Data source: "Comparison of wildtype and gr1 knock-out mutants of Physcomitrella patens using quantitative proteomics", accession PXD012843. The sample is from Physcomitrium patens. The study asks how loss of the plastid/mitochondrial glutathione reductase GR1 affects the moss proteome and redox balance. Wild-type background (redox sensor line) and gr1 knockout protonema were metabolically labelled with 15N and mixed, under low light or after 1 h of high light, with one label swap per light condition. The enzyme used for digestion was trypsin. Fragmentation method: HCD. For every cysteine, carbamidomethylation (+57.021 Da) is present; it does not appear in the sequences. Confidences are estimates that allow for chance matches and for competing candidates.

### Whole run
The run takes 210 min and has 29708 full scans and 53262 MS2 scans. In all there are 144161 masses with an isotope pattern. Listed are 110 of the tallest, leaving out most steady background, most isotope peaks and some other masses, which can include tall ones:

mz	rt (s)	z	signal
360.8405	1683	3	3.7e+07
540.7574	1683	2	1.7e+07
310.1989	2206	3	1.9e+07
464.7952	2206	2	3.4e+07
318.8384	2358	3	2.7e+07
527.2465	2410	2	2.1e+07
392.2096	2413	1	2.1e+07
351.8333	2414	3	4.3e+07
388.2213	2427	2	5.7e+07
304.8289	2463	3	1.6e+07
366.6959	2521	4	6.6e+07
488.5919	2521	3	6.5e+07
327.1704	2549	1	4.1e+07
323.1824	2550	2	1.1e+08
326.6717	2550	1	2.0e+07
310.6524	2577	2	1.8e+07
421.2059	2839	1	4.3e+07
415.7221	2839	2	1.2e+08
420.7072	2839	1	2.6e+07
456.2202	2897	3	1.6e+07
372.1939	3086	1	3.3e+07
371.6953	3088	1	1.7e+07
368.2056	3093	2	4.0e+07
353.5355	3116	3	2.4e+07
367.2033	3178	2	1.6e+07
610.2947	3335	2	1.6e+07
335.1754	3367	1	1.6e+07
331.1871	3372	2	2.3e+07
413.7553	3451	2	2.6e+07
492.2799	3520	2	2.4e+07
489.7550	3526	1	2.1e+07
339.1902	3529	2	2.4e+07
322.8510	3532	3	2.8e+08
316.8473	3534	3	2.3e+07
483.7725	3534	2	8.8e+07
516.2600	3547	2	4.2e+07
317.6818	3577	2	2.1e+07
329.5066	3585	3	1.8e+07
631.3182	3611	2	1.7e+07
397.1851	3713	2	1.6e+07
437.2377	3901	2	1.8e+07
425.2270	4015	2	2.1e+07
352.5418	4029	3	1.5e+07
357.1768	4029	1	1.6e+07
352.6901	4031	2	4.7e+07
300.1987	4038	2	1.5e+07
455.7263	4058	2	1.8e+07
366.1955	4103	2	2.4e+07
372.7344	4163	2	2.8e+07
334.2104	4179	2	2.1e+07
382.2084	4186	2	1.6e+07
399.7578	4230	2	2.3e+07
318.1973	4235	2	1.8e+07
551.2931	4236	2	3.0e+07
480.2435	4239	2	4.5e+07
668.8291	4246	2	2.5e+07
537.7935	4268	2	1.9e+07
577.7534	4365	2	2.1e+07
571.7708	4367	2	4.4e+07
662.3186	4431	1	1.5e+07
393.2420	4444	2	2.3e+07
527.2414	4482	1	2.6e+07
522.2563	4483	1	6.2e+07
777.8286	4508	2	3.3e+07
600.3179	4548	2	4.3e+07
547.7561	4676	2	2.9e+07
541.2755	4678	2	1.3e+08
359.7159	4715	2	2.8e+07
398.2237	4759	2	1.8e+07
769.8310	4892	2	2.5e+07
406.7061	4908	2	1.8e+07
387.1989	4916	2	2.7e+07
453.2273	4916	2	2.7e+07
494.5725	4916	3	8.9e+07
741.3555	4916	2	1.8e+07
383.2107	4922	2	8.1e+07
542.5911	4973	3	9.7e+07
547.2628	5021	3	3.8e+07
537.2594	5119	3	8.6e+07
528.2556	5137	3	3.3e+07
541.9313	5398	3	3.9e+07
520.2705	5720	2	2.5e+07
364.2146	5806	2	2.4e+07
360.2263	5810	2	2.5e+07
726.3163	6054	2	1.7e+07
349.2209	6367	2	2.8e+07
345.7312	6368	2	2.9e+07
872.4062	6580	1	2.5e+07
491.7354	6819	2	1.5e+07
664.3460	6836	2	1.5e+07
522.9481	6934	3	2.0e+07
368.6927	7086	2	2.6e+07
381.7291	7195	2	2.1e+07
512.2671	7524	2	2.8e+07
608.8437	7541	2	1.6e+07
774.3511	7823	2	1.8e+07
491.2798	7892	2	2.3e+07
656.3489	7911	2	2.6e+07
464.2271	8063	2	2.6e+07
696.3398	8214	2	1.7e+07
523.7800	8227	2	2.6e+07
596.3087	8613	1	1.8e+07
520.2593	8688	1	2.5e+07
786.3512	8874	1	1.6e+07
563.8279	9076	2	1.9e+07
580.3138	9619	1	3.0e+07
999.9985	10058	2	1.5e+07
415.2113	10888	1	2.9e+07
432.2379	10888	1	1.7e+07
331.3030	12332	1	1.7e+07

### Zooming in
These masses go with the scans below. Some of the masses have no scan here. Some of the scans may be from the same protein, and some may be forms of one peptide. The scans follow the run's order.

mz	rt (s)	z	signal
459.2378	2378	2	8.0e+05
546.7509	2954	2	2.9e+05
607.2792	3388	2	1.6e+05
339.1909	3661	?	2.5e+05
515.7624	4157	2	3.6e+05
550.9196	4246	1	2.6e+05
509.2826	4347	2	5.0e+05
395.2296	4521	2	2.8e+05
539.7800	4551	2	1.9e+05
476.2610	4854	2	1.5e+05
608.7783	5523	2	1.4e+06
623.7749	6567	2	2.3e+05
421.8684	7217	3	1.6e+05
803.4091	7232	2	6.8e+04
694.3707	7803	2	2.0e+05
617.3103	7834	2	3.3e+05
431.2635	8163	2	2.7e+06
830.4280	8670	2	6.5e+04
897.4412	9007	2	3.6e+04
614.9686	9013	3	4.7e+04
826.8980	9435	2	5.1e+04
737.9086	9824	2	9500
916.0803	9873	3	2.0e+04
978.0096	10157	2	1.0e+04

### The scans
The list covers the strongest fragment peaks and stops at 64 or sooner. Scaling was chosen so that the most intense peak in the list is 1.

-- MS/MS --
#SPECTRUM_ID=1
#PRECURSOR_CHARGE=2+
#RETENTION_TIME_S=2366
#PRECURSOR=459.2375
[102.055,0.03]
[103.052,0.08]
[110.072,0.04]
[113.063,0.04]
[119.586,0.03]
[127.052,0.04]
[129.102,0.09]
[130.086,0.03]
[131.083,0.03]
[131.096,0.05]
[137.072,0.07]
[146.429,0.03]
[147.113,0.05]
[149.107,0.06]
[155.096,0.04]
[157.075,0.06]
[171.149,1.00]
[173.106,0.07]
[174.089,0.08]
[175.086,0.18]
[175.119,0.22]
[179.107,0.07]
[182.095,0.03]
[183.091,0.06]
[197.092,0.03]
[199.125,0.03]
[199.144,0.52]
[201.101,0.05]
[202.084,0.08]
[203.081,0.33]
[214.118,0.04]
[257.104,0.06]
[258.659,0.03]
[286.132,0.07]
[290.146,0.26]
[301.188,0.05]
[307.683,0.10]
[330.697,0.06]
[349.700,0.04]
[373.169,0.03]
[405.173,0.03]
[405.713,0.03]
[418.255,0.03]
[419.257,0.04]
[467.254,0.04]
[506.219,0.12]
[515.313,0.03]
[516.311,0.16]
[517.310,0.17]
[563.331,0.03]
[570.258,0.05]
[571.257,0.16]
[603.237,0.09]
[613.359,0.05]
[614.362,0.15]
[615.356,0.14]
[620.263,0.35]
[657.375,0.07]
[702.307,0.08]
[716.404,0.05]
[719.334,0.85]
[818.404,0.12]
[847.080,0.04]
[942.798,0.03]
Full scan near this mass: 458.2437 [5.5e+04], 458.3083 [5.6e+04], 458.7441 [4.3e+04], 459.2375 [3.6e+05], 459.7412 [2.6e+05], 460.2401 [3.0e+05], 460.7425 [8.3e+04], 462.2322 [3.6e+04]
What each peak is: a2 (171.149), y1 (175.119), b2 (199.144), internal VN (214.118), y2 (290.146), y3 (405.173), y4 (506.219), y5-NH3 (603.237), y5 (620.263), y6-NH3 (702.307), y6 (719.334), y7 (818.404)
First choice: VVVNTDDR
Estimated probability: 0.99
Other candidates: none
Protein: Sedoheptulose-1,7-bisphosphatase, chloroplastic (LOC112282587, A0A2K1KIH9)

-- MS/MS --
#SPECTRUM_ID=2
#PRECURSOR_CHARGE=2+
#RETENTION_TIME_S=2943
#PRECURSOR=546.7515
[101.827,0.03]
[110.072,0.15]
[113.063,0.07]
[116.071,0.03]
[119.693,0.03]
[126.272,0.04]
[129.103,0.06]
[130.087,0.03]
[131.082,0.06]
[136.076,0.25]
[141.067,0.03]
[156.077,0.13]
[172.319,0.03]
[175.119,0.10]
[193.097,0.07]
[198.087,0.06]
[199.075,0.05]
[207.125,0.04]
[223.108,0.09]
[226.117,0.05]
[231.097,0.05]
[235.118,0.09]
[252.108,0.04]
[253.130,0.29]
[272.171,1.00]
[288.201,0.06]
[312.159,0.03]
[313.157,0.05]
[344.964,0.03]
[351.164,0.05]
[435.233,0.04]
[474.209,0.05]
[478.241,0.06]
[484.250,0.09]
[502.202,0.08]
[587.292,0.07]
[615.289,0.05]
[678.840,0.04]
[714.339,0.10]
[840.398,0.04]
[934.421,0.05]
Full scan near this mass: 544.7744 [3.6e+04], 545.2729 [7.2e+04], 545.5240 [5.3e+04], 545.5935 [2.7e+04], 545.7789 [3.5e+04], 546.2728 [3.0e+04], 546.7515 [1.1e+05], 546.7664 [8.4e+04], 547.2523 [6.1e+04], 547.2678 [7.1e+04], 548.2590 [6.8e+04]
What each peak is: a2 (131.082), immonium Y (136.076), b2-H2O (141.067), y1 (175.119), b3-H2O (198.087), internal TE (231.097), y2 (272.171), y4 (484.250), y6 (714.339), y8 (934.421)
First choice: ASGYTEPDPR
Estimated probability: 0.99
Other candidates: none
Protein: ACT domain-containing protein (LOC112277534, A0A2K1IDZ6)

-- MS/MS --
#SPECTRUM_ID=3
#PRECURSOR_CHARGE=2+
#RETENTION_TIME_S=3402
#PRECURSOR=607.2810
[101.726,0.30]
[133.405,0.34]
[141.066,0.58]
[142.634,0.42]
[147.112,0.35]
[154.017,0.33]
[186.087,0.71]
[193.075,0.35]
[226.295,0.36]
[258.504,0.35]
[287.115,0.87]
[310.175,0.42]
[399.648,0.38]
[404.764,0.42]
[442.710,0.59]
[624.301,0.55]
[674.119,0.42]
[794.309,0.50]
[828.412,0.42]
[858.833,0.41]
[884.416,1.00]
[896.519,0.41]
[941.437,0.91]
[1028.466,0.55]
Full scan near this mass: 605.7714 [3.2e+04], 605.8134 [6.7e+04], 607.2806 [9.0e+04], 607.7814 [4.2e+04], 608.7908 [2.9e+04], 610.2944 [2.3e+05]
What each peak is: y1 (147.112), b2 (186.087), y7 2+ (442.710), y5 (624.301), y7 (884.416), y8 (941.437), y9 (1028.466)
First choice: ANSGPYDQYAK
Estimated probability: 0.90
Other candidates: none
Protein: ACT domain-containing protein (LOC112277534, A0A2K1IDZ6)

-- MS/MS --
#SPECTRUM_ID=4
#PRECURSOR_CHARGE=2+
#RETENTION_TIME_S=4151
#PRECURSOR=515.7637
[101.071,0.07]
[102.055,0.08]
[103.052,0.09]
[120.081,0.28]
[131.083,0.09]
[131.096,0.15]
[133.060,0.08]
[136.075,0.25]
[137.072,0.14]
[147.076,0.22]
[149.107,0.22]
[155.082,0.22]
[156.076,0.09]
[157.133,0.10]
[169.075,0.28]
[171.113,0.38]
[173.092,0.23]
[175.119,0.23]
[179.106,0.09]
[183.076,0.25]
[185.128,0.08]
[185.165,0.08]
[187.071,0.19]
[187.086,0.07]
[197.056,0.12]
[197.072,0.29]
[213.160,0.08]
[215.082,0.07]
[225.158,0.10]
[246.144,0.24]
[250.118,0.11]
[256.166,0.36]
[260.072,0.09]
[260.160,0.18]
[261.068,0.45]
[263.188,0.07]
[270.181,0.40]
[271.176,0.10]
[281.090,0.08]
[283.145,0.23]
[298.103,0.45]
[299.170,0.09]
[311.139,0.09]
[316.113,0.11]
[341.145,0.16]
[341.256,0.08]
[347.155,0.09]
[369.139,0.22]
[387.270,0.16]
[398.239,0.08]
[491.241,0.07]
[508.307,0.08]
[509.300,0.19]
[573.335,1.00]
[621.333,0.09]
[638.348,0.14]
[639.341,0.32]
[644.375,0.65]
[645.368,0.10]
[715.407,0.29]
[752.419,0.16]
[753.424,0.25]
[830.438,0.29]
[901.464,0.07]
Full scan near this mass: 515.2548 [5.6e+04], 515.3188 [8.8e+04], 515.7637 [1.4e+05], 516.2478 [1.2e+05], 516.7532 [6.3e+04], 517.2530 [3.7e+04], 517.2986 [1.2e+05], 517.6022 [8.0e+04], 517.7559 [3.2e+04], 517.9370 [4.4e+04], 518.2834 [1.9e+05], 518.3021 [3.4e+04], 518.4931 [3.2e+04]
What each peak is: a1 (102.055), a2 (173.092), y1 (175.119), b2-H2O (183.076), y2-NH3 (271.176), b3-H2O (298.103), b3 (316.113), b4-H2O (369.139), y3 (387.270), y5 (573.335), y6 (644.375), y7 (715.407), y8 (830.438), y9 (901.464)
First choice: EADAAGEVLR
Estimated probability: 0.99
Other candidates: none
Protein: ACT domain-containing protein (LOC112277534, A0A2K1IDZ6)

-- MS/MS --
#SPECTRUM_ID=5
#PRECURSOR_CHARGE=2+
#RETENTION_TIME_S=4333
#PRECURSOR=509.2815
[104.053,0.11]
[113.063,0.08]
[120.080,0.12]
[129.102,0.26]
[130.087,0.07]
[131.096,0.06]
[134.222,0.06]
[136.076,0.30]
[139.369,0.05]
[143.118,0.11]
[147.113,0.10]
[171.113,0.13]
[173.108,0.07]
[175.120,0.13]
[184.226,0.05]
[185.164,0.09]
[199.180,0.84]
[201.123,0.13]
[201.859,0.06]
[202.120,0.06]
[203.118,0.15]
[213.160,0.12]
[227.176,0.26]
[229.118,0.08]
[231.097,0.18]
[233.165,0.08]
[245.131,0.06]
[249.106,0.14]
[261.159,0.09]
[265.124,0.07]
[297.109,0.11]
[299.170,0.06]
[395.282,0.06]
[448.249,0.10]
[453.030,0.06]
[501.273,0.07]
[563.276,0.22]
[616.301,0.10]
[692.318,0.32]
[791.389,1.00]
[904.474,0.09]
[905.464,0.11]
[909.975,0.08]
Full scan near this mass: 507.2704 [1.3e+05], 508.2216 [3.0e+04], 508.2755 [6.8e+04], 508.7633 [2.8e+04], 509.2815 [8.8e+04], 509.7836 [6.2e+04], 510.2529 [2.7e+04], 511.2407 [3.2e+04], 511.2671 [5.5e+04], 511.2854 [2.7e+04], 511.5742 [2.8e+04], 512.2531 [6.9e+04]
What each peak is: y1 (175.120), internal IV-CO (185.164), a2 (199.180), internal VE-CO (201.123), internal IV (213.160), b2 (227.176), internal VE (229.118), y4 (448.249), y5 (563.276), y6 (692.318), y7 (791.389), y8 (904.474)
First choice: IIVEDSSVR
Estimated probability: 0.99
Other candidates: none
Protein: ACT domain-containing protein (LOC112277534, A0A2K1IDZ6)

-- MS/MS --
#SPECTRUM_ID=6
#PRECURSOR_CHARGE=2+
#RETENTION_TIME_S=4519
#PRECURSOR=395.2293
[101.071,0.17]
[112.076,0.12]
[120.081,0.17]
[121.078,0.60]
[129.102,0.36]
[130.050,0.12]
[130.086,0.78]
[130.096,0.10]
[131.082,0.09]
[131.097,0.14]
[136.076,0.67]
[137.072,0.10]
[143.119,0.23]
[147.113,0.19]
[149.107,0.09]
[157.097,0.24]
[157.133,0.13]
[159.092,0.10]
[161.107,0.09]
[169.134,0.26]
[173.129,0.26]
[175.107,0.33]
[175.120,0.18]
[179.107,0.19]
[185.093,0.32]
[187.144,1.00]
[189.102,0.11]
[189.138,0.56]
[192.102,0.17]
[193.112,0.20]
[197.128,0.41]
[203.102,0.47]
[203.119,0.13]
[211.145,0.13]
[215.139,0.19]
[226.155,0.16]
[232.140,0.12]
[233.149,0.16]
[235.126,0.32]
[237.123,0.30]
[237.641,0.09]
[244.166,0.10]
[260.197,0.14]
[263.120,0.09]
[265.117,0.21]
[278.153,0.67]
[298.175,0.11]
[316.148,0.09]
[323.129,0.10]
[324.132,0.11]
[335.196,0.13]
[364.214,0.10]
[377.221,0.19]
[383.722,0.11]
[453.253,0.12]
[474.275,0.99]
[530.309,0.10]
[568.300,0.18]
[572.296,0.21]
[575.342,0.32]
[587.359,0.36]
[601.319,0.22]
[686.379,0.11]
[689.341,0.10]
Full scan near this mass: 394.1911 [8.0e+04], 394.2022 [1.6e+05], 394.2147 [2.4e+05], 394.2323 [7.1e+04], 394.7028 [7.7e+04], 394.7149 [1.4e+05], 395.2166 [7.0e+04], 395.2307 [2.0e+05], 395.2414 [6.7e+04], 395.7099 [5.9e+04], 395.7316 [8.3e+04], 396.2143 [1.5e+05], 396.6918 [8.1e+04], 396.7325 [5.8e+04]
What each peak is: y1-H2O (129.102), y1-NH3 (130.086), y1 (147.113), a2 (175.107), b2-H2O (185.093), b2 (203.102), y4 2+ (237.641), y2 (278.153), b3-H2O (298.175), y3 (377.221), y4 (474.275), y5 (587.359)
First choice: TTIPVMK
Estimated probability: 0.99
Other candidates: none
Protein: ACT domain-containing protein (LOC112277534, A0A2K1IDZ6)

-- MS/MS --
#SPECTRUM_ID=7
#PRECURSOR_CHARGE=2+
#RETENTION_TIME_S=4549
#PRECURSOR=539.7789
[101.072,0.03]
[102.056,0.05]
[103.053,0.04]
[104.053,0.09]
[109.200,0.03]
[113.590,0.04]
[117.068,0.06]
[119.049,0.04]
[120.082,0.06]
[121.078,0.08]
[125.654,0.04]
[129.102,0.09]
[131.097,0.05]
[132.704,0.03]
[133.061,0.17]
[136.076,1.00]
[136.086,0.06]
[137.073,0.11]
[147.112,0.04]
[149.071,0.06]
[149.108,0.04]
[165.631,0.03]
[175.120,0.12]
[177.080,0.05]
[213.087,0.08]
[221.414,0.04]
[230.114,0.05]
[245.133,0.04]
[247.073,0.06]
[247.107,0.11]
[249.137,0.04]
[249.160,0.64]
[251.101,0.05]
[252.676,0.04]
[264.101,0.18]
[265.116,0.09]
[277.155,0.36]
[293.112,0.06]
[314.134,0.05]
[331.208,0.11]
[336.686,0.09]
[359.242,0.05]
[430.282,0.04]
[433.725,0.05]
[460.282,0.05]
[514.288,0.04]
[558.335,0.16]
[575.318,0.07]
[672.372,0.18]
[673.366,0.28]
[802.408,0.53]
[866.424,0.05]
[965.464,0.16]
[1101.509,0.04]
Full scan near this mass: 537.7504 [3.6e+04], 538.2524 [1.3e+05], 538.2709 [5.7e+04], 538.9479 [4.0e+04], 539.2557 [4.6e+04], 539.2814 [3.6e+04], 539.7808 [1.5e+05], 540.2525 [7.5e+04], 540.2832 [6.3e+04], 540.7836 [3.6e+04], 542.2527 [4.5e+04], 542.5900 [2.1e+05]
What each peak is: immonium Q (101.072), immonium E (102.056), immonium Y (136.076), y1 (175.120), a2 (249.160), internal YE-CO (265.116), b2 (277.155), internal YE (293.112), y3 (331.208), y4 (430.282), y5 (558.335), y6 (673.366), y7 (802.408), y8 (965.464)
First choice: LYEDQVGVR
Estimated probability: 0.99
Other candidates: none
Protein: ER membrane protein complex subunit 1 (LOC112276735, A9SFI2)

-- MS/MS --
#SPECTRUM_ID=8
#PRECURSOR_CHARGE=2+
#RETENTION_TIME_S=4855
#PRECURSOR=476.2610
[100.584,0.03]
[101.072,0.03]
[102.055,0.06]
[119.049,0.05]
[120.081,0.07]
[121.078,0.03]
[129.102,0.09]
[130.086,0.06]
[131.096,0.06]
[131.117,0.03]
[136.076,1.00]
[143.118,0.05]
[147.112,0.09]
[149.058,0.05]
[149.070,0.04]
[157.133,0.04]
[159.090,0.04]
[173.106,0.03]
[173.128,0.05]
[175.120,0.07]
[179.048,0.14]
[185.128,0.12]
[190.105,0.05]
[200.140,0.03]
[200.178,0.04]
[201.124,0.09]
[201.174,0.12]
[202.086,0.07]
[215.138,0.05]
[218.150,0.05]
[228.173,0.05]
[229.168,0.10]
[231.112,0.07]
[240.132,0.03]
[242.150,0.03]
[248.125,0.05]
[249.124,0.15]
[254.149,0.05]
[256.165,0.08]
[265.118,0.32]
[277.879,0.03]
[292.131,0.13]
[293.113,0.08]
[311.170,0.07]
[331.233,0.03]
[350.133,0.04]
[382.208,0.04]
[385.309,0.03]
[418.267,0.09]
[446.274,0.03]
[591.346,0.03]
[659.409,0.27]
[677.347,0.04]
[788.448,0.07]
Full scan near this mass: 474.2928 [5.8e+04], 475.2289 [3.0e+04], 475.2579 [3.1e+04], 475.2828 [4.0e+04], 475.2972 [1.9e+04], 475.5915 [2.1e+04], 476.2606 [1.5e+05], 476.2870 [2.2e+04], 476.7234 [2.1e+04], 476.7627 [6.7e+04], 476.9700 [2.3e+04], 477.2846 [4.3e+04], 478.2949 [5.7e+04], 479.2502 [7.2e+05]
What each peak is: immonium E (102.055), y1-H2O (129.102), y1-NH3 (130.086), immonium Y (136.076), y1 (147.112), internal AI-CO (157.133), internal AI (185.128), y2-H2O (200.140), y2-NH3 (201.124), y2 (218.150), internal GAI (242.150), a2 (265.118), b2 (293.113), y3 (331.233), b3 (350.133), y4 (418.267), y7 (659.409), y8 (788.448)
First choice: YEGAISLAK
Estimated probability: 0.99
Other candidates: none
Protein: Thioredoxin domain-containing protein (LOC112285867, A0A2K1K6J3)

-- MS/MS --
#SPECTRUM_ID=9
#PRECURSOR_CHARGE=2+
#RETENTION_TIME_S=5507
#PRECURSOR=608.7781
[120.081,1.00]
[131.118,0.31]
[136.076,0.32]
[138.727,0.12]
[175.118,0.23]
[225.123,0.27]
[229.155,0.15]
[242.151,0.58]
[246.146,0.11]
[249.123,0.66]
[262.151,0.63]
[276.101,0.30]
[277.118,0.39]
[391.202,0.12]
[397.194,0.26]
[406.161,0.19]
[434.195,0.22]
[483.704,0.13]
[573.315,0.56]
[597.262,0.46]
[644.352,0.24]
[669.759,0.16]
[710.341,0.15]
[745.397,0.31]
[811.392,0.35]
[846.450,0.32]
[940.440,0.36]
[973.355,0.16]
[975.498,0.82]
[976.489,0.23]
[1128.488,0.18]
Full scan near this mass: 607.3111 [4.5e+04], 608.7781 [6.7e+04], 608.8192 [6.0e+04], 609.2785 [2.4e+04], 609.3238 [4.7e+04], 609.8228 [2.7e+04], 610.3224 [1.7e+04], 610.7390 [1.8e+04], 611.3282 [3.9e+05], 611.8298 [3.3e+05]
What each peak is: immonium F (120.081), immonium Y (136.076), y1 (175.118), a2 (249.123), y2 (262.151), b2 (277.118), y7-H2O 2+ (397.194), b3 (406.161), y4 (434.195), y5 (597.262), y6 (710.341), y7 (811.392), y8 (940.440)
First choice: FEETLYGDSR
Estimated probability: 0.99
Other candidates: none
Protein: Sedoheptulose-1,7-bisphosphatase, chloroplastic (LOC112282587, A0A2K1KIH9)

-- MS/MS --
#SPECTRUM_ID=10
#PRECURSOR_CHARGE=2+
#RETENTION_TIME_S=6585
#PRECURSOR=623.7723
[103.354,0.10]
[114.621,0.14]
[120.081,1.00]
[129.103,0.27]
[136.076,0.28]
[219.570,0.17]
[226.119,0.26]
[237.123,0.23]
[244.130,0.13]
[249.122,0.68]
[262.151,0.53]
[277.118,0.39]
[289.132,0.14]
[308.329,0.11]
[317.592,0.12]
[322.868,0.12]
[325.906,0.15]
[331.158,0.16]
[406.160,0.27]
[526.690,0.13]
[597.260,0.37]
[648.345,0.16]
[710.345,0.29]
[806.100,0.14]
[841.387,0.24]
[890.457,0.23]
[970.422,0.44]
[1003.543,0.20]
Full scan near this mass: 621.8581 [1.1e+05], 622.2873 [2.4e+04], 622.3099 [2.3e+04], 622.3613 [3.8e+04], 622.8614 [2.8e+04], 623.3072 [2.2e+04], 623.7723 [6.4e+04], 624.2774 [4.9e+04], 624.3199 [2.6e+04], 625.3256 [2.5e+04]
What each peak is: immonium F (120.081), immonium Y (136.076), a2 (249.122), y2 (262.151), b2 (277.118), b3 (406.160), y5 (597.260), y6 (710.345), y7 (841.387), y8 (970.422)
First choice: FEEMLYGDSR
Estimated probability: 0.99
Other candidates: none
Protein: a variant or close relative of Sedoheptulose-1,7-bisphosphatase, chloroplastic (LOC112282587, A0A2K1KIH9)

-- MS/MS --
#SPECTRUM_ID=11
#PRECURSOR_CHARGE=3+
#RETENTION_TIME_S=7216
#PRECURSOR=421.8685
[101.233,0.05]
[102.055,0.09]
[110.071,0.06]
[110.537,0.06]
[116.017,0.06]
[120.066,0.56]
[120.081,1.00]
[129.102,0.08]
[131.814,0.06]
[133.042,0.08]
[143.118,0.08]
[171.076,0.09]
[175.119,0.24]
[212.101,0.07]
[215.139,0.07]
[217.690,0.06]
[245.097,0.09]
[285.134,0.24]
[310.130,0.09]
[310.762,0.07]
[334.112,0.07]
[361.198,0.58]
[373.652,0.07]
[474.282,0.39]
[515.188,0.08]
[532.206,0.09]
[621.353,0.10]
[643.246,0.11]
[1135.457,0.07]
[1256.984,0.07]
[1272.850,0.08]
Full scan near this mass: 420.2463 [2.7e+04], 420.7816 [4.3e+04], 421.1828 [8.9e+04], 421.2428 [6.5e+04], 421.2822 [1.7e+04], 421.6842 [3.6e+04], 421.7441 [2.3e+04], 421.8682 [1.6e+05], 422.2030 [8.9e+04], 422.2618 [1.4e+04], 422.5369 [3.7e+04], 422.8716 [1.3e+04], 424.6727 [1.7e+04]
What each peak is: immonium H (110.071), immonium F (120.081), y1 (175.119), b2 (285.134), y2 (361.198), y3 (474.282), b4 (515.188), y4 (621.353), b5 (643.246)
First choice: FHDDQFLWR
Estimated probability: 0.99
Other candidates: none
Protein: Phytanoyl-CoA dioxygenase (LOC112290019, A9SWG7)

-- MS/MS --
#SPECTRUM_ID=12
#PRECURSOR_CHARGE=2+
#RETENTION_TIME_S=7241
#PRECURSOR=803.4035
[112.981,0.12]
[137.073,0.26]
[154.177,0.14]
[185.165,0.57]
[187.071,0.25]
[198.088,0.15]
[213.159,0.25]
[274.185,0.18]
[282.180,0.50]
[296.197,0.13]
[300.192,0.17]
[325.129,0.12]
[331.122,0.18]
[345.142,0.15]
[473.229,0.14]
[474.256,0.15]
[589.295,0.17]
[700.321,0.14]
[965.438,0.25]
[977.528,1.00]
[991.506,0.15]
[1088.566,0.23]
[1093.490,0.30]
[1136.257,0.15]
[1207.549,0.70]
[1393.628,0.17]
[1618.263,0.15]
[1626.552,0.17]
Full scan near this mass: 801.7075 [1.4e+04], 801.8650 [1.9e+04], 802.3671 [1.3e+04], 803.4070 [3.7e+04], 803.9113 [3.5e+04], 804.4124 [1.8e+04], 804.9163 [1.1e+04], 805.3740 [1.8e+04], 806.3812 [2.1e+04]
What each peak is: a2 (185.165), internal DA (187.071), b2 (213.159), y2 (274.185), b3-H2O (282.180), b3 (300.192), y5 (589.295), y8 (965.438), y9 (1093.490), y10 (1207.549), y12 (1393.628)
First choice: VISVNQDNFDAEVR
Estimated probability: 0.90
Other candidates: none
Protein: Thioredoxin domain-containing protein (LOC112285867, A0A2K1K6J3)

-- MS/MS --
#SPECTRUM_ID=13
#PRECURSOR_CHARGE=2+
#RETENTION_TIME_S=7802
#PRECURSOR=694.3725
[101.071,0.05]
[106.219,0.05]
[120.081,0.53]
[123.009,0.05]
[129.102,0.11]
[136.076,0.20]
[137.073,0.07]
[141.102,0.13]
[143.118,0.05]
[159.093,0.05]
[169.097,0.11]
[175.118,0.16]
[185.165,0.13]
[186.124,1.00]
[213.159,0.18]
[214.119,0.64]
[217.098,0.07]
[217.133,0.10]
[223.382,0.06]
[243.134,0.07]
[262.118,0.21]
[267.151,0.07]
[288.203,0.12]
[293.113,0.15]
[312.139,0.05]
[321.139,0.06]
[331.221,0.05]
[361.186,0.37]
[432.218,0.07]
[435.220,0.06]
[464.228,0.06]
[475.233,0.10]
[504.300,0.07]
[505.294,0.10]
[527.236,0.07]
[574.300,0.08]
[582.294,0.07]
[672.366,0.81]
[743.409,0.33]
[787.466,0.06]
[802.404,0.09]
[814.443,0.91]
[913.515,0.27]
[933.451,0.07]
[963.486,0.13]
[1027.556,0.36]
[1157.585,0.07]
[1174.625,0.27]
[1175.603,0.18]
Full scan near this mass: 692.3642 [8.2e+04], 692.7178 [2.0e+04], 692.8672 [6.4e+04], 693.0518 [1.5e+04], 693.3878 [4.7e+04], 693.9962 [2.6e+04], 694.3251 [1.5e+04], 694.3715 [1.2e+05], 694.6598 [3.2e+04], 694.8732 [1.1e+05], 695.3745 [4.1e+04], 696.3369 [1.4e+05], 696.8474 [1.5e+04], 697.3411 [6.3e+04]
What each peak is: immonium F (120.081), internal AP-CO (141.102), internal AP (169.097), y1 (175.118), a2 (186.124), b2 (214.119), internal EI (243.134), internal FN (262.118), y2 (288.203), b3 (361.186), b4 (475.233), b5 (574.300), y6 (672.366), y7 (743.409), y8 (814.443), y9 (913.515), y10 (1027.556), y11-NH3 (1157.585), y11 (1174.625)
First choice: NVFNVAAPGTEIR
Estimated probability: 0.99
Other candidates: none
Protein: ACT domain-containing protein (LOC112277534, A0A2K1IDZ6)

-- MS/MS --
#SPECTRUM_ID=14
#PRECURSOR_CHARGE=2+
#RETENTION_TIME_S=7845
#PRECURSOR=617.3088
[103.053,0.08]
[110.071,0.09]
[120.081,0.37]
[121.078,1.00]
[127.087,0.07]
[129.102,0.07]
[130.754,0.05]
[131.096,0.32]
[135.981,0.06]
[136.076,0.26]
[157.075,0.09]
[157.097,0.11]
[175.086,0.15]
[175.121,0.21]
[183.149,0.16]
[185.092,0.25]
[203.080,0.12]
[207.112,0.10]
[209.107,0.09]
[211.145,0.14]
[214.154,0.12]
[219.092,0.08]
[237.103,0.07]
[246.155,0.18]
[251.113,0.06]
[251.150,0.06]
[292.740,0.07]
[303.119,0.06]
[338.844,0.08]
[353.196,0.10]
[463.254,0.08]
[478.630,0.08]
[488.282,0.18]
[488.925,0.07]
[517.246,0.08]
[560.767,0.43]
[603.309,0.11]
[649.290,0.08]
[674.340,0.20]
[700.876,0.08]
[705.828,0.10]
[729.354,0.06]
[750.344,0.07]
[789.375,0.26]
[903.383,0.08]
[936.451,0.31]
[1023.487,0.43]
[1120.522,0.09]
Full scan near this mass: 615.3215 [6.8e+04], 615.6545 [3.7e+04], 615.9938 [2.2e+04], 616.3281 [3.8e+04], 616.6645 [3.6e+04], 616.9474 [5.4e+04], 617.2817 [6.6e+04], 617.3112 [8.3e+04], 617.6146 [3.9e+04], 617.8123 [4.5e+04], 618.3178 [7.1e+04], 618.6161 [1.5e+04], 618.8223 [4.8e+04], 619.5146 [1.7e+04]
What each peak is: immonium F (120.081), internal PS-CO (157.097), y1 (175.121), a2 (183.149), internal PS (185.092), b2 (211.145), y2 (246.155), y4 (488.282), y10 2+ (560.767), y5 (603.309), y6 (674.340), y7 (789.375), y8 (936.451), y9 (1023.487), y10 (1120.522)
First choice: LPSFDADIEAR
Estimated probability: 0.99
Other candidates: none
Protein: ACT domain-containing protein (LOC112277534, A0A2K1IDZ6)

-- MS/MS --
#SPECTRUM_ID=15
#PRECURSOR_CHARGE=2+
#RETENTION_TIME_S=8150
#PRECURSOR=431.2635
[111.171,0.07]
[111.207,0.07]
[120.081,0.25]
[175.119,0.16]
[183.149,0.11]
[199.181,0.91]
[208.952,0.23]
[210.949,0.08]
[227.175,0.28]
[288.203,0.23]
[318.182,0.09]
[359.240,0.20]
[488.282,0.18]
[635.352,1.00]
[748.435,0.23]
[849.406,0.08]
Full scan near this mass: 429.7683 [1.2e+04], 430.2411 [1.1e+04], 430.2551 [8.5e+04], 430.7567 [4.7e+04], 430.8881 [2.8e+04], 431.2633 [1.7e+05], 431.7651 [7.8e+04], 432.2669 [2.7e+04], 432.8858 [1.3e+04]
What each peak is: immonium F (120.081), y1 (175.119), a2 (199.181), b2 (227.175), y2 (288.203), y5 2+ (318.182), y3 (359.240), y4 (488.282), y5 (635.352), y6 (748.435)
First choice: LLFEALR
Estimated probability: 0.95
Other candidates: none
Protein: Sedoheptulose-1,7-bisphosphatase, chloroplastic (LOC112282587, A0A2K1KIH9)

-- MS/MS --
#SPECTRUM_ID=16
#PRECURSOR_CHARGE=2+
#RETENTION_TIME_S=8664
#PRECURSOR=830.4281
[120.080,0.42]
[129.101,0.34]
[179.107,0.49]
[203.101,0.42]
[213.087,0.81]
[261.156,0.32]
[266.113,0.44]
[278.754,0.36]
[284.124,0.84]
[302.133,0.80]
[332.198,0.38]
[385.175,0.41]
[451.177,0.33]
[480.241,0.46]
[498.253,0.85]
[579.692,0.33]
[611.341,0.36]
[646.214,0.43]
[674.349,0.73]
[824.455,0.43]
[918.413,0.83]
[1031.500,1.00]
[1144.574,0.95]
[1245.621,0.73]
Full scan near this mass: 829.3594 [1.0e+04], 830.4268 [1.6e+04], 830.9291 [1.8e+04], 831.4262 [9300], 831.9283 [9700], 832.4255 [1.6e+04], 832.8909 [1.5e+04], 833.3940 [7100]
What each peak is: y1-H2O (129.101), a2 (203.101), b2-H2O (213.087), y2 (261.156), b3-H2O (284.124), b3 (302.133), b5-H2O (498.253), b6-H2O (611.341), y6 (674.349), y8 (918.413), y9 (1031.500), y10 (1144.574), y11 (1245.621)
First choice: ETAITLLEDGQDLNK
Estimated probability: 0.99
Other candidates: none
Protein: ACT domain-containing protein (LOC112277534, A0A2K1IDZ6)

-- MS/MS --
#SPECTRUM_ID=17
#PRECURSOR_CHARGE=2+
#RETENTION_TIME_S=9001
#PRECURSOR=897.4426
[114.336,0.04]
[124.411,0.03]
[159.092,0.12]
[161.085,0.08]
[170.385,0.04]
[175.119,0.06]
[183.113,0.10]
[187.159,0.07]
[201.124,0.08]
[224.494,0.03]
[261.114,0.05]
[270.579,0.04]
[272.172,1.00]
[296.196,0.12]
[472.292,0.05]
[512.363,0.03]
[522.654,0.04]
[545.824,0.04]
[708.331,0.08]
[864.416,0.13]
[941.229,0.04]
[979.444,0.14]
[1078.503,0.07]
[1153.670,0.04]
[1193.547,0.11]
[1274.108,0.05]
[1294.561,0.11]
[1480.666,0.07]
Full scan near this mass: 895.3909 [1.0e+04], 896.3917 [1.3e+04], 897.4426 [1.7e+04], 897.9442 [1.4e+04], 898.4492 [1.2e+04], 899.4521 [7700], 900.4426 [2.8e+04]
What each peak is: immonium W (159.092), y1 (175.119), b2-H2O (183.113), b2 (201.124), y2 (272.172), b3-H2O (296.196), y6 (708.331), y8 (864.416), y9 (979.444), y10 (1078.503), y11 (1193.547), y13 (1480.666)
First choice: VTIWTDVDGVYSADPR
Estimated probability: 0.99
Other candidates: none
Protein: ACT domain-containing protein (LOC112277534, A0A2K1IDZ6)

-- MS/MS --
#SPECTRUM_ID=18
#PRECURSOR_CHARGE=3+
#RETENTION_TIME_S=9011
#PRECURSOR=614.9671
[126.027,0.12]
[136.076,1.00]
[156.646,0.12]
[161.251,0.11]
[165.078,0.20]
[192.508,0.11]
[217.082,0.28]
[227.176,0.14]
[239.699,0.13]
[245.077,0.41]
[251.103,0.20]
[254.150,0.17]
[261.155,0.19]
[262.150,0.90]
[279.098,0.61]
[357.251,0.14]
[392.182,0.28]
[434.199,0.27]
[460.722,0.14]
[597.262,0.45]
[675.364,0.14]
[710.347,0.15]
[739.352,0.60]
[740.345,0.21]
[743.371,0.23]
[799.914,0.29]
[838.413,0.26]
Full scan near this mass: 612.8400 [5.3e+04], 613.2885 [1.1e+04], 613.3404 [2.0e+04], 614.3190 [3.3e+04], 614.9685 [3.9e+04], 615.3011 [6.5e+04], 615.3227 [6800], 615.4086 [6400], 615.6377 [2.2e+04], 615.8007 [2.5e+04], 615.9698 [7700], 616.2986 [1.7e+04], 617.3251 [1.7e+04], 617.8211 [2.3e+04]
Relative to scan 9, the neutral mass is about 626.34 Da heavier. Recurring here: scan 9's y2, y4, y5 and y6.
What each peak is: immonium Y (136.076), a2 (217.082), internal II (227.176), b2 (245.077), y2 (262.150), y4 (434.199), y5 (597.262), y6 (710.347), y12 2+ (743.371), y13 2+ (799.914)
First choice: DEIIRFEETLYGDSR
Estimated probability: 0.90
Other candidates: none
Protein: Sedoheptulose-1,7-bisphosphatase, chloroplastic (LOC112282587, A0A2K1KIH9)

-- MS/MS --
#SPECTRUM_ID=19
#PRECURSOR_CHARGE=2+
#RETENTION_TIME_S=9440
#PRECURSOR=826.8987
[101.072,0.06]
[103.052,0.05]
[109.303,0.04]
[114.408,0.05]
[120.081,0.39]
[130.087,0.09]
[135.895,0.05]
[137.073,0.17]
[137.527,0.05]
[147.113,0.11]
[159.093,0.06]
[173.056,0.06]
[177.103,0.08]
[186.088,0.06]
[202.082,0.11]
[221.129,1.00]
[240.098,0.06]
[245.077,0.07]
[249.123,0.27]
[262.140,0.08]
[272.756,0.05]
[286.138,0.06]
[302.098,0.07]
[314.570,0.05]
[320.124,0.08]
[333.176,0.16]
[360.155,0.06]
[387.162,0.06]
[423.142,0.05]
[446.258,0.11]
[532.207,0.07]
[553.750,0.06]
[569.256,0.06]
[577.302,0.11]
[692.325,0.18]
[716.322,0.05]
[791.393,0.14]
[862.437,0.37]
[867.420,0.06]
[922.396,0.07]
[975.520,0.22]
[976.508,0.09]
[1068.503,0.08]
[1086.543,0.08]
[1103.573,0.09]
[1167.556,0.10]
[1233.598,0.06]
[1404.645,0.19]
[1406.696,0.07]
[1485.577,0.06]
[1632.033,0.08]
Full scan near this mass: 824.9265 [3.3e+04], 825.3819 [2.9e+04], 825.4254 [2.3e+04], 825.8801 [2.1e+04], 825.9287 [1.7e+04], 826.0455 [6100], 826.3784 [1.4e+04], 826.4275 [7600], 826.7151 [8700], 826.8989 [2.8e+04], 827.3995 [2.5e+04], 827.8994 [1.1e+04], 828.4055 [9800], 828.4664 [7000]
What each peak is: immonium Q (101.072), immonium F (120.081), y1-NH3 (130.087), y1 (147.113), internal GD (173.056), a2 (221.129), internal DE (245.077), b2 (249.123), y2 (262.140), internal AVD (286.138), internal GDE (302.098), internal FGD (320.124), y3 (333.176), internal DML (360.155), y4 (446.258), b5-H2O (532.207), y5 (577.302), y6 (692.325), y7 (791.393), y8 (862.437), y9 (975.520), y10-NH3 (1086.543), y10 (1103.573), y13 (1404.645)
First choice: TFGDEQLAVDMLADK
Estimated probability: 0.99
Other candidates: none
Protein: Sedoheptulose-1,7-bisphosphatase, chloroplastic (LOC112282587, A0A2K1KIH9)

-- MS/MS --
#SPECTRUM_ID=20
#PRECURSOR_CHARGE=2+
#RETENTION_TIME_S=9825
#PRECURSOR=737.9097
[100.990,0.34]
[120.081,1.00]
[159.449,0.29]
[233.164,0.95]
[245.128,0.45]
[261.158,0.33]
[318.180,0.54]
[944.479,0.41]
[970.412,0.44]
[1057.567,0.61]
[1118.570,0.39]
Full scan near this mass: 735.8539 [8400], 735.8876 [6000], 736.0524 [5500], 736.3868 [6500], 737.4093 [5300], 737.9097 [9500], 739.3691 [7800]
What each peak is: immonium F (120.081), a2 (233.164), b2 (261.158), b3 (318.180), y8 (944.479), y9 (1057.567)
First choice: FLGVLEADINNLR as its M+1 isotope
Estimated probability: 0.90
Other candidates: none
Protein: ACT domain-containing protein (LOC112277534, A0A2K1IDZ6)

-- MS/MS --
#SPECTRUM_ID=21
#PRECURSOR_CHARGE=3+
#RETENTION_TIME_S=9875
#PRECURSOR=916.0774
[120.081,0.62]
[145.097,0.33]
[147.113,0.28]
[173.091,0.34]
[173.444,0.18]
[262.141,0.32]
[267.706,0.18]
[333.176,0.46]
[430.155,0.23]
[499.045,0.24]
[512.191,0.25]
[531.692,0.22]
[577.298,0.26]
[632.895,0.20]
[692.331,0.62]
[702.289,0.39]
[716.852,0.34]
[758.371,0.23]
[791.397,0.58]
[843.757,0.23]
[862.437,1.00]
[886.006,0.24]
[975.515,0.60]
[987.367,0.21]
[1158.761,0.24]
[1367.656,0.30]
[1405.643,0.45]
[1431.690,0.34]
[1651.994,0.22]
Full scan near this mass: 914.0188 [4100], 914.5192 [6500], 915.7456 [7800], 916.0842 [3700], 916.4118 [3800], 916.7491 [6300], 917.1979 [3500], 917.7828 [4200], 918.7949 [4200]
What each peak is: immonium F (120.081), a2 (145.097), y1 (147.113), b2 (173.091), y2 (262.141), y3 (333.176), internal GDEQ (430.155), y5 (577.298), y6 (692.331), b8-H2O (702.289), y7 (791.397), y8 (862.437), y9 (975.515)
First choice: TASCGATACVNTFGDEQLAVDMLADK as its M+1 isotope
Estimated probability: 0.45
Other candidates: TASCGATACVNTFGDEQ(+0.98)LAVDMLADK, probability 0.35; TASCGATACVN(+0.98)TFGDEQLAVDMLADK, probability 0.05
The 1 Da shift has two readings: isotope or deamidation.
Protein: Sedoheptulose-1,7-bisphosphatase, chloroplastic (LOC112282587, A0A2K1KIH9)

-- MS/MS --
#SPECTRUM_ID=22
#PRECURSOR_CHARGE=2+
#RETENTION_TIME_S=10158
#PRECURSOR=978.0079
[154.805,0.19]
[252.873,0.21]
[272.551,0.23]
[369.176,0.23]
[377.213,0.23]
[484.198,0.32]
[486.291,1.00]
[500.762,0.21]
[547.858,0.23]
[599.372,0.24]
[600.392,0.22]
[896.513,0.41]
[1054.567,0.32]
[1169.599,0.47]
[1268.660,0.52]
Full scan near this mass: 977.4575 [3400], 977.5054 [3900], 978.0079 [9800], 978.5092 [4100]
What each peak is: y4 (486.291), y5 (599.372), y8 (896.513), y10 (1054.567), y11 (1169.599), y12 (1268.660)
First choice: EDGLASIVDASPAELPLEK as its M+1 isotope
Estimated probability: 0.90
Other candidates: none
Protein: ER membrane protein complex subunit 1 (LOC112276735, A9SFI2)

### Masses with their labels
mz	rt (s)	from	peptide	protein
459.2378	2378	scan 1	VVVNTDDR	Sedoheptulose-1,7-bisphosphatase, chloroplastic (A0A2K1KIH9)
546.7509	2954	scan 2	ASGYTEPDPR	ACT domain-containing protein (A0A2K1IDZ6)
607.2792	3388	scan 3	ANSGPYDQYAK	ACT domain-containing protein (A0A2K1IDZ6)
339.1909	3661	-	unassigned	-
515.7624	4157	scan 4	EADAAGEVLR	ACT domain-containing protein (A0A2K1IDZ6)
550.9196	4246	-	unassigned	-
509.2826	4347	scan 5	IIVEDSSVR	ACT domain-containing protein (A0A2K1IDZ6)
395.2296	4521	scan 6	TTIPVMK	ACT domain-containing protein (A0A2K1IDZ6)
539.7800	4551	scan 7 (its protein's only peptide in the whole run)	LYEDQVGVR	ER membrane protein complex subunit 1 (A9SFI2) (rests on one peptide)
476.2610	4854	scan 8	YEGAISLAK	Thioredoxin domain-containing protein (A0A2K1K6J3)
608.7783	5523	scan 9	FEETLYGDSR	Sedoheptulose-1,7-bisphosphatase, chloroplastic (A0A2K1KIH9)
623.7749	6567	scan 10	FEEMLYGDSR	a variant or close relative of Sedoheptulose-1,7-bisphosphatase, chloroplastic (A0A2K1KIH9)
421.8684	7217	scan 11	FHDDQFLWR	Phytanoyl-CoA dioxygenase (A9SWG7)
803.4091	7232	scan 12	VISVNQDNFDAEVR	Thioredoxin domain-containing protein (A0A2K1K6J3)
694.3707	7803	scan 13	NVFNVAAPGTEIR	ACT domain-containing protein (A0A2K1IDZ6)
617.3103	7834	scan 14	LPSFDADIEAR	ACT domain-containing protein (A0A2K1IDZ6)
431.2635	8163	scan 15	LLFEALR	Sedoheptulose-1,7-bisphosphatase, chloroplastic (A0A2K1KIH9)
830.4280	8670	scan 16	ETAITLLEDGQDLNK	ACT domain-containing protein (A0A2K1IDZ6)
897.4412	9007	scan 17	VTIWTDVDGVYSADPR	ACT domain-containing protein (A0A2K1IDZ6)
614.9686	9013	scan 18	DEIIRFEETLYGDSR	Sedoheptulose-1,7-bisphosphatase, chloroplastic (A0A2K1KIH9)
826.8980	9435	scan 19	TFGDEQLAVDMLADK	Sedoheptulose-1,7-bisphosphatase, chloroplastic (A0A2K1KIH9)
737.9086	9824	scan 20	FLGVLEADINNLR as its M+1 isotope	ACT domain-containing protein (A0A2K1IDZ6)
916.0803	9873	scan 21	TASCGATACVNTFGDEQLAVDMLADK as its M+1 isotope (uncertain)	Sedoheptulose-1,7-bisphosphatase, chloroplastic (A0A2K1KIH9)
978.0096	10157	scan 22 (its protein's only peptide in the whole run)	EDGLASIVDASPAELPLEK as its M+1 isotope	ER membrane protein complex subunit 1 (A9SFI2) (rests on one peptide)

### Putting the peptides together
- Scans 1, 9, 10, 15, 18, 19 and 21: 7 peptides of Sedoheptulose-1,7-bisphosphatase, chloroplastic (LOC112282587, A0A2K1KIH9) or of its close relatives.
- Scans 2, 3, 4, 5, 6, 13, 14, 16, 17 and 20: 10 peptides of ACT domain-containing protein (LOC112277534, A0A2K1IDZ6). These scans cover residues 122-130, 172-199, 322-337, 368-374, 383-395, 688-698, 769-778, 829-839 and 842-851 of its 930 residues.
- Scans 7 and 22: 2 peptides of ER membrane protein complex subunit 1 (LOC112276735, A9SFI2). These scans cover residues 27-35 and 421-439 of its 998 residues.
- Scans 8 and 12: 2 peptides of Thioredoxin domain-containing protein (LOC112285867, A0A2K1K6J3). These scans cover residues 79-92 and 167-175 of its 190 residues.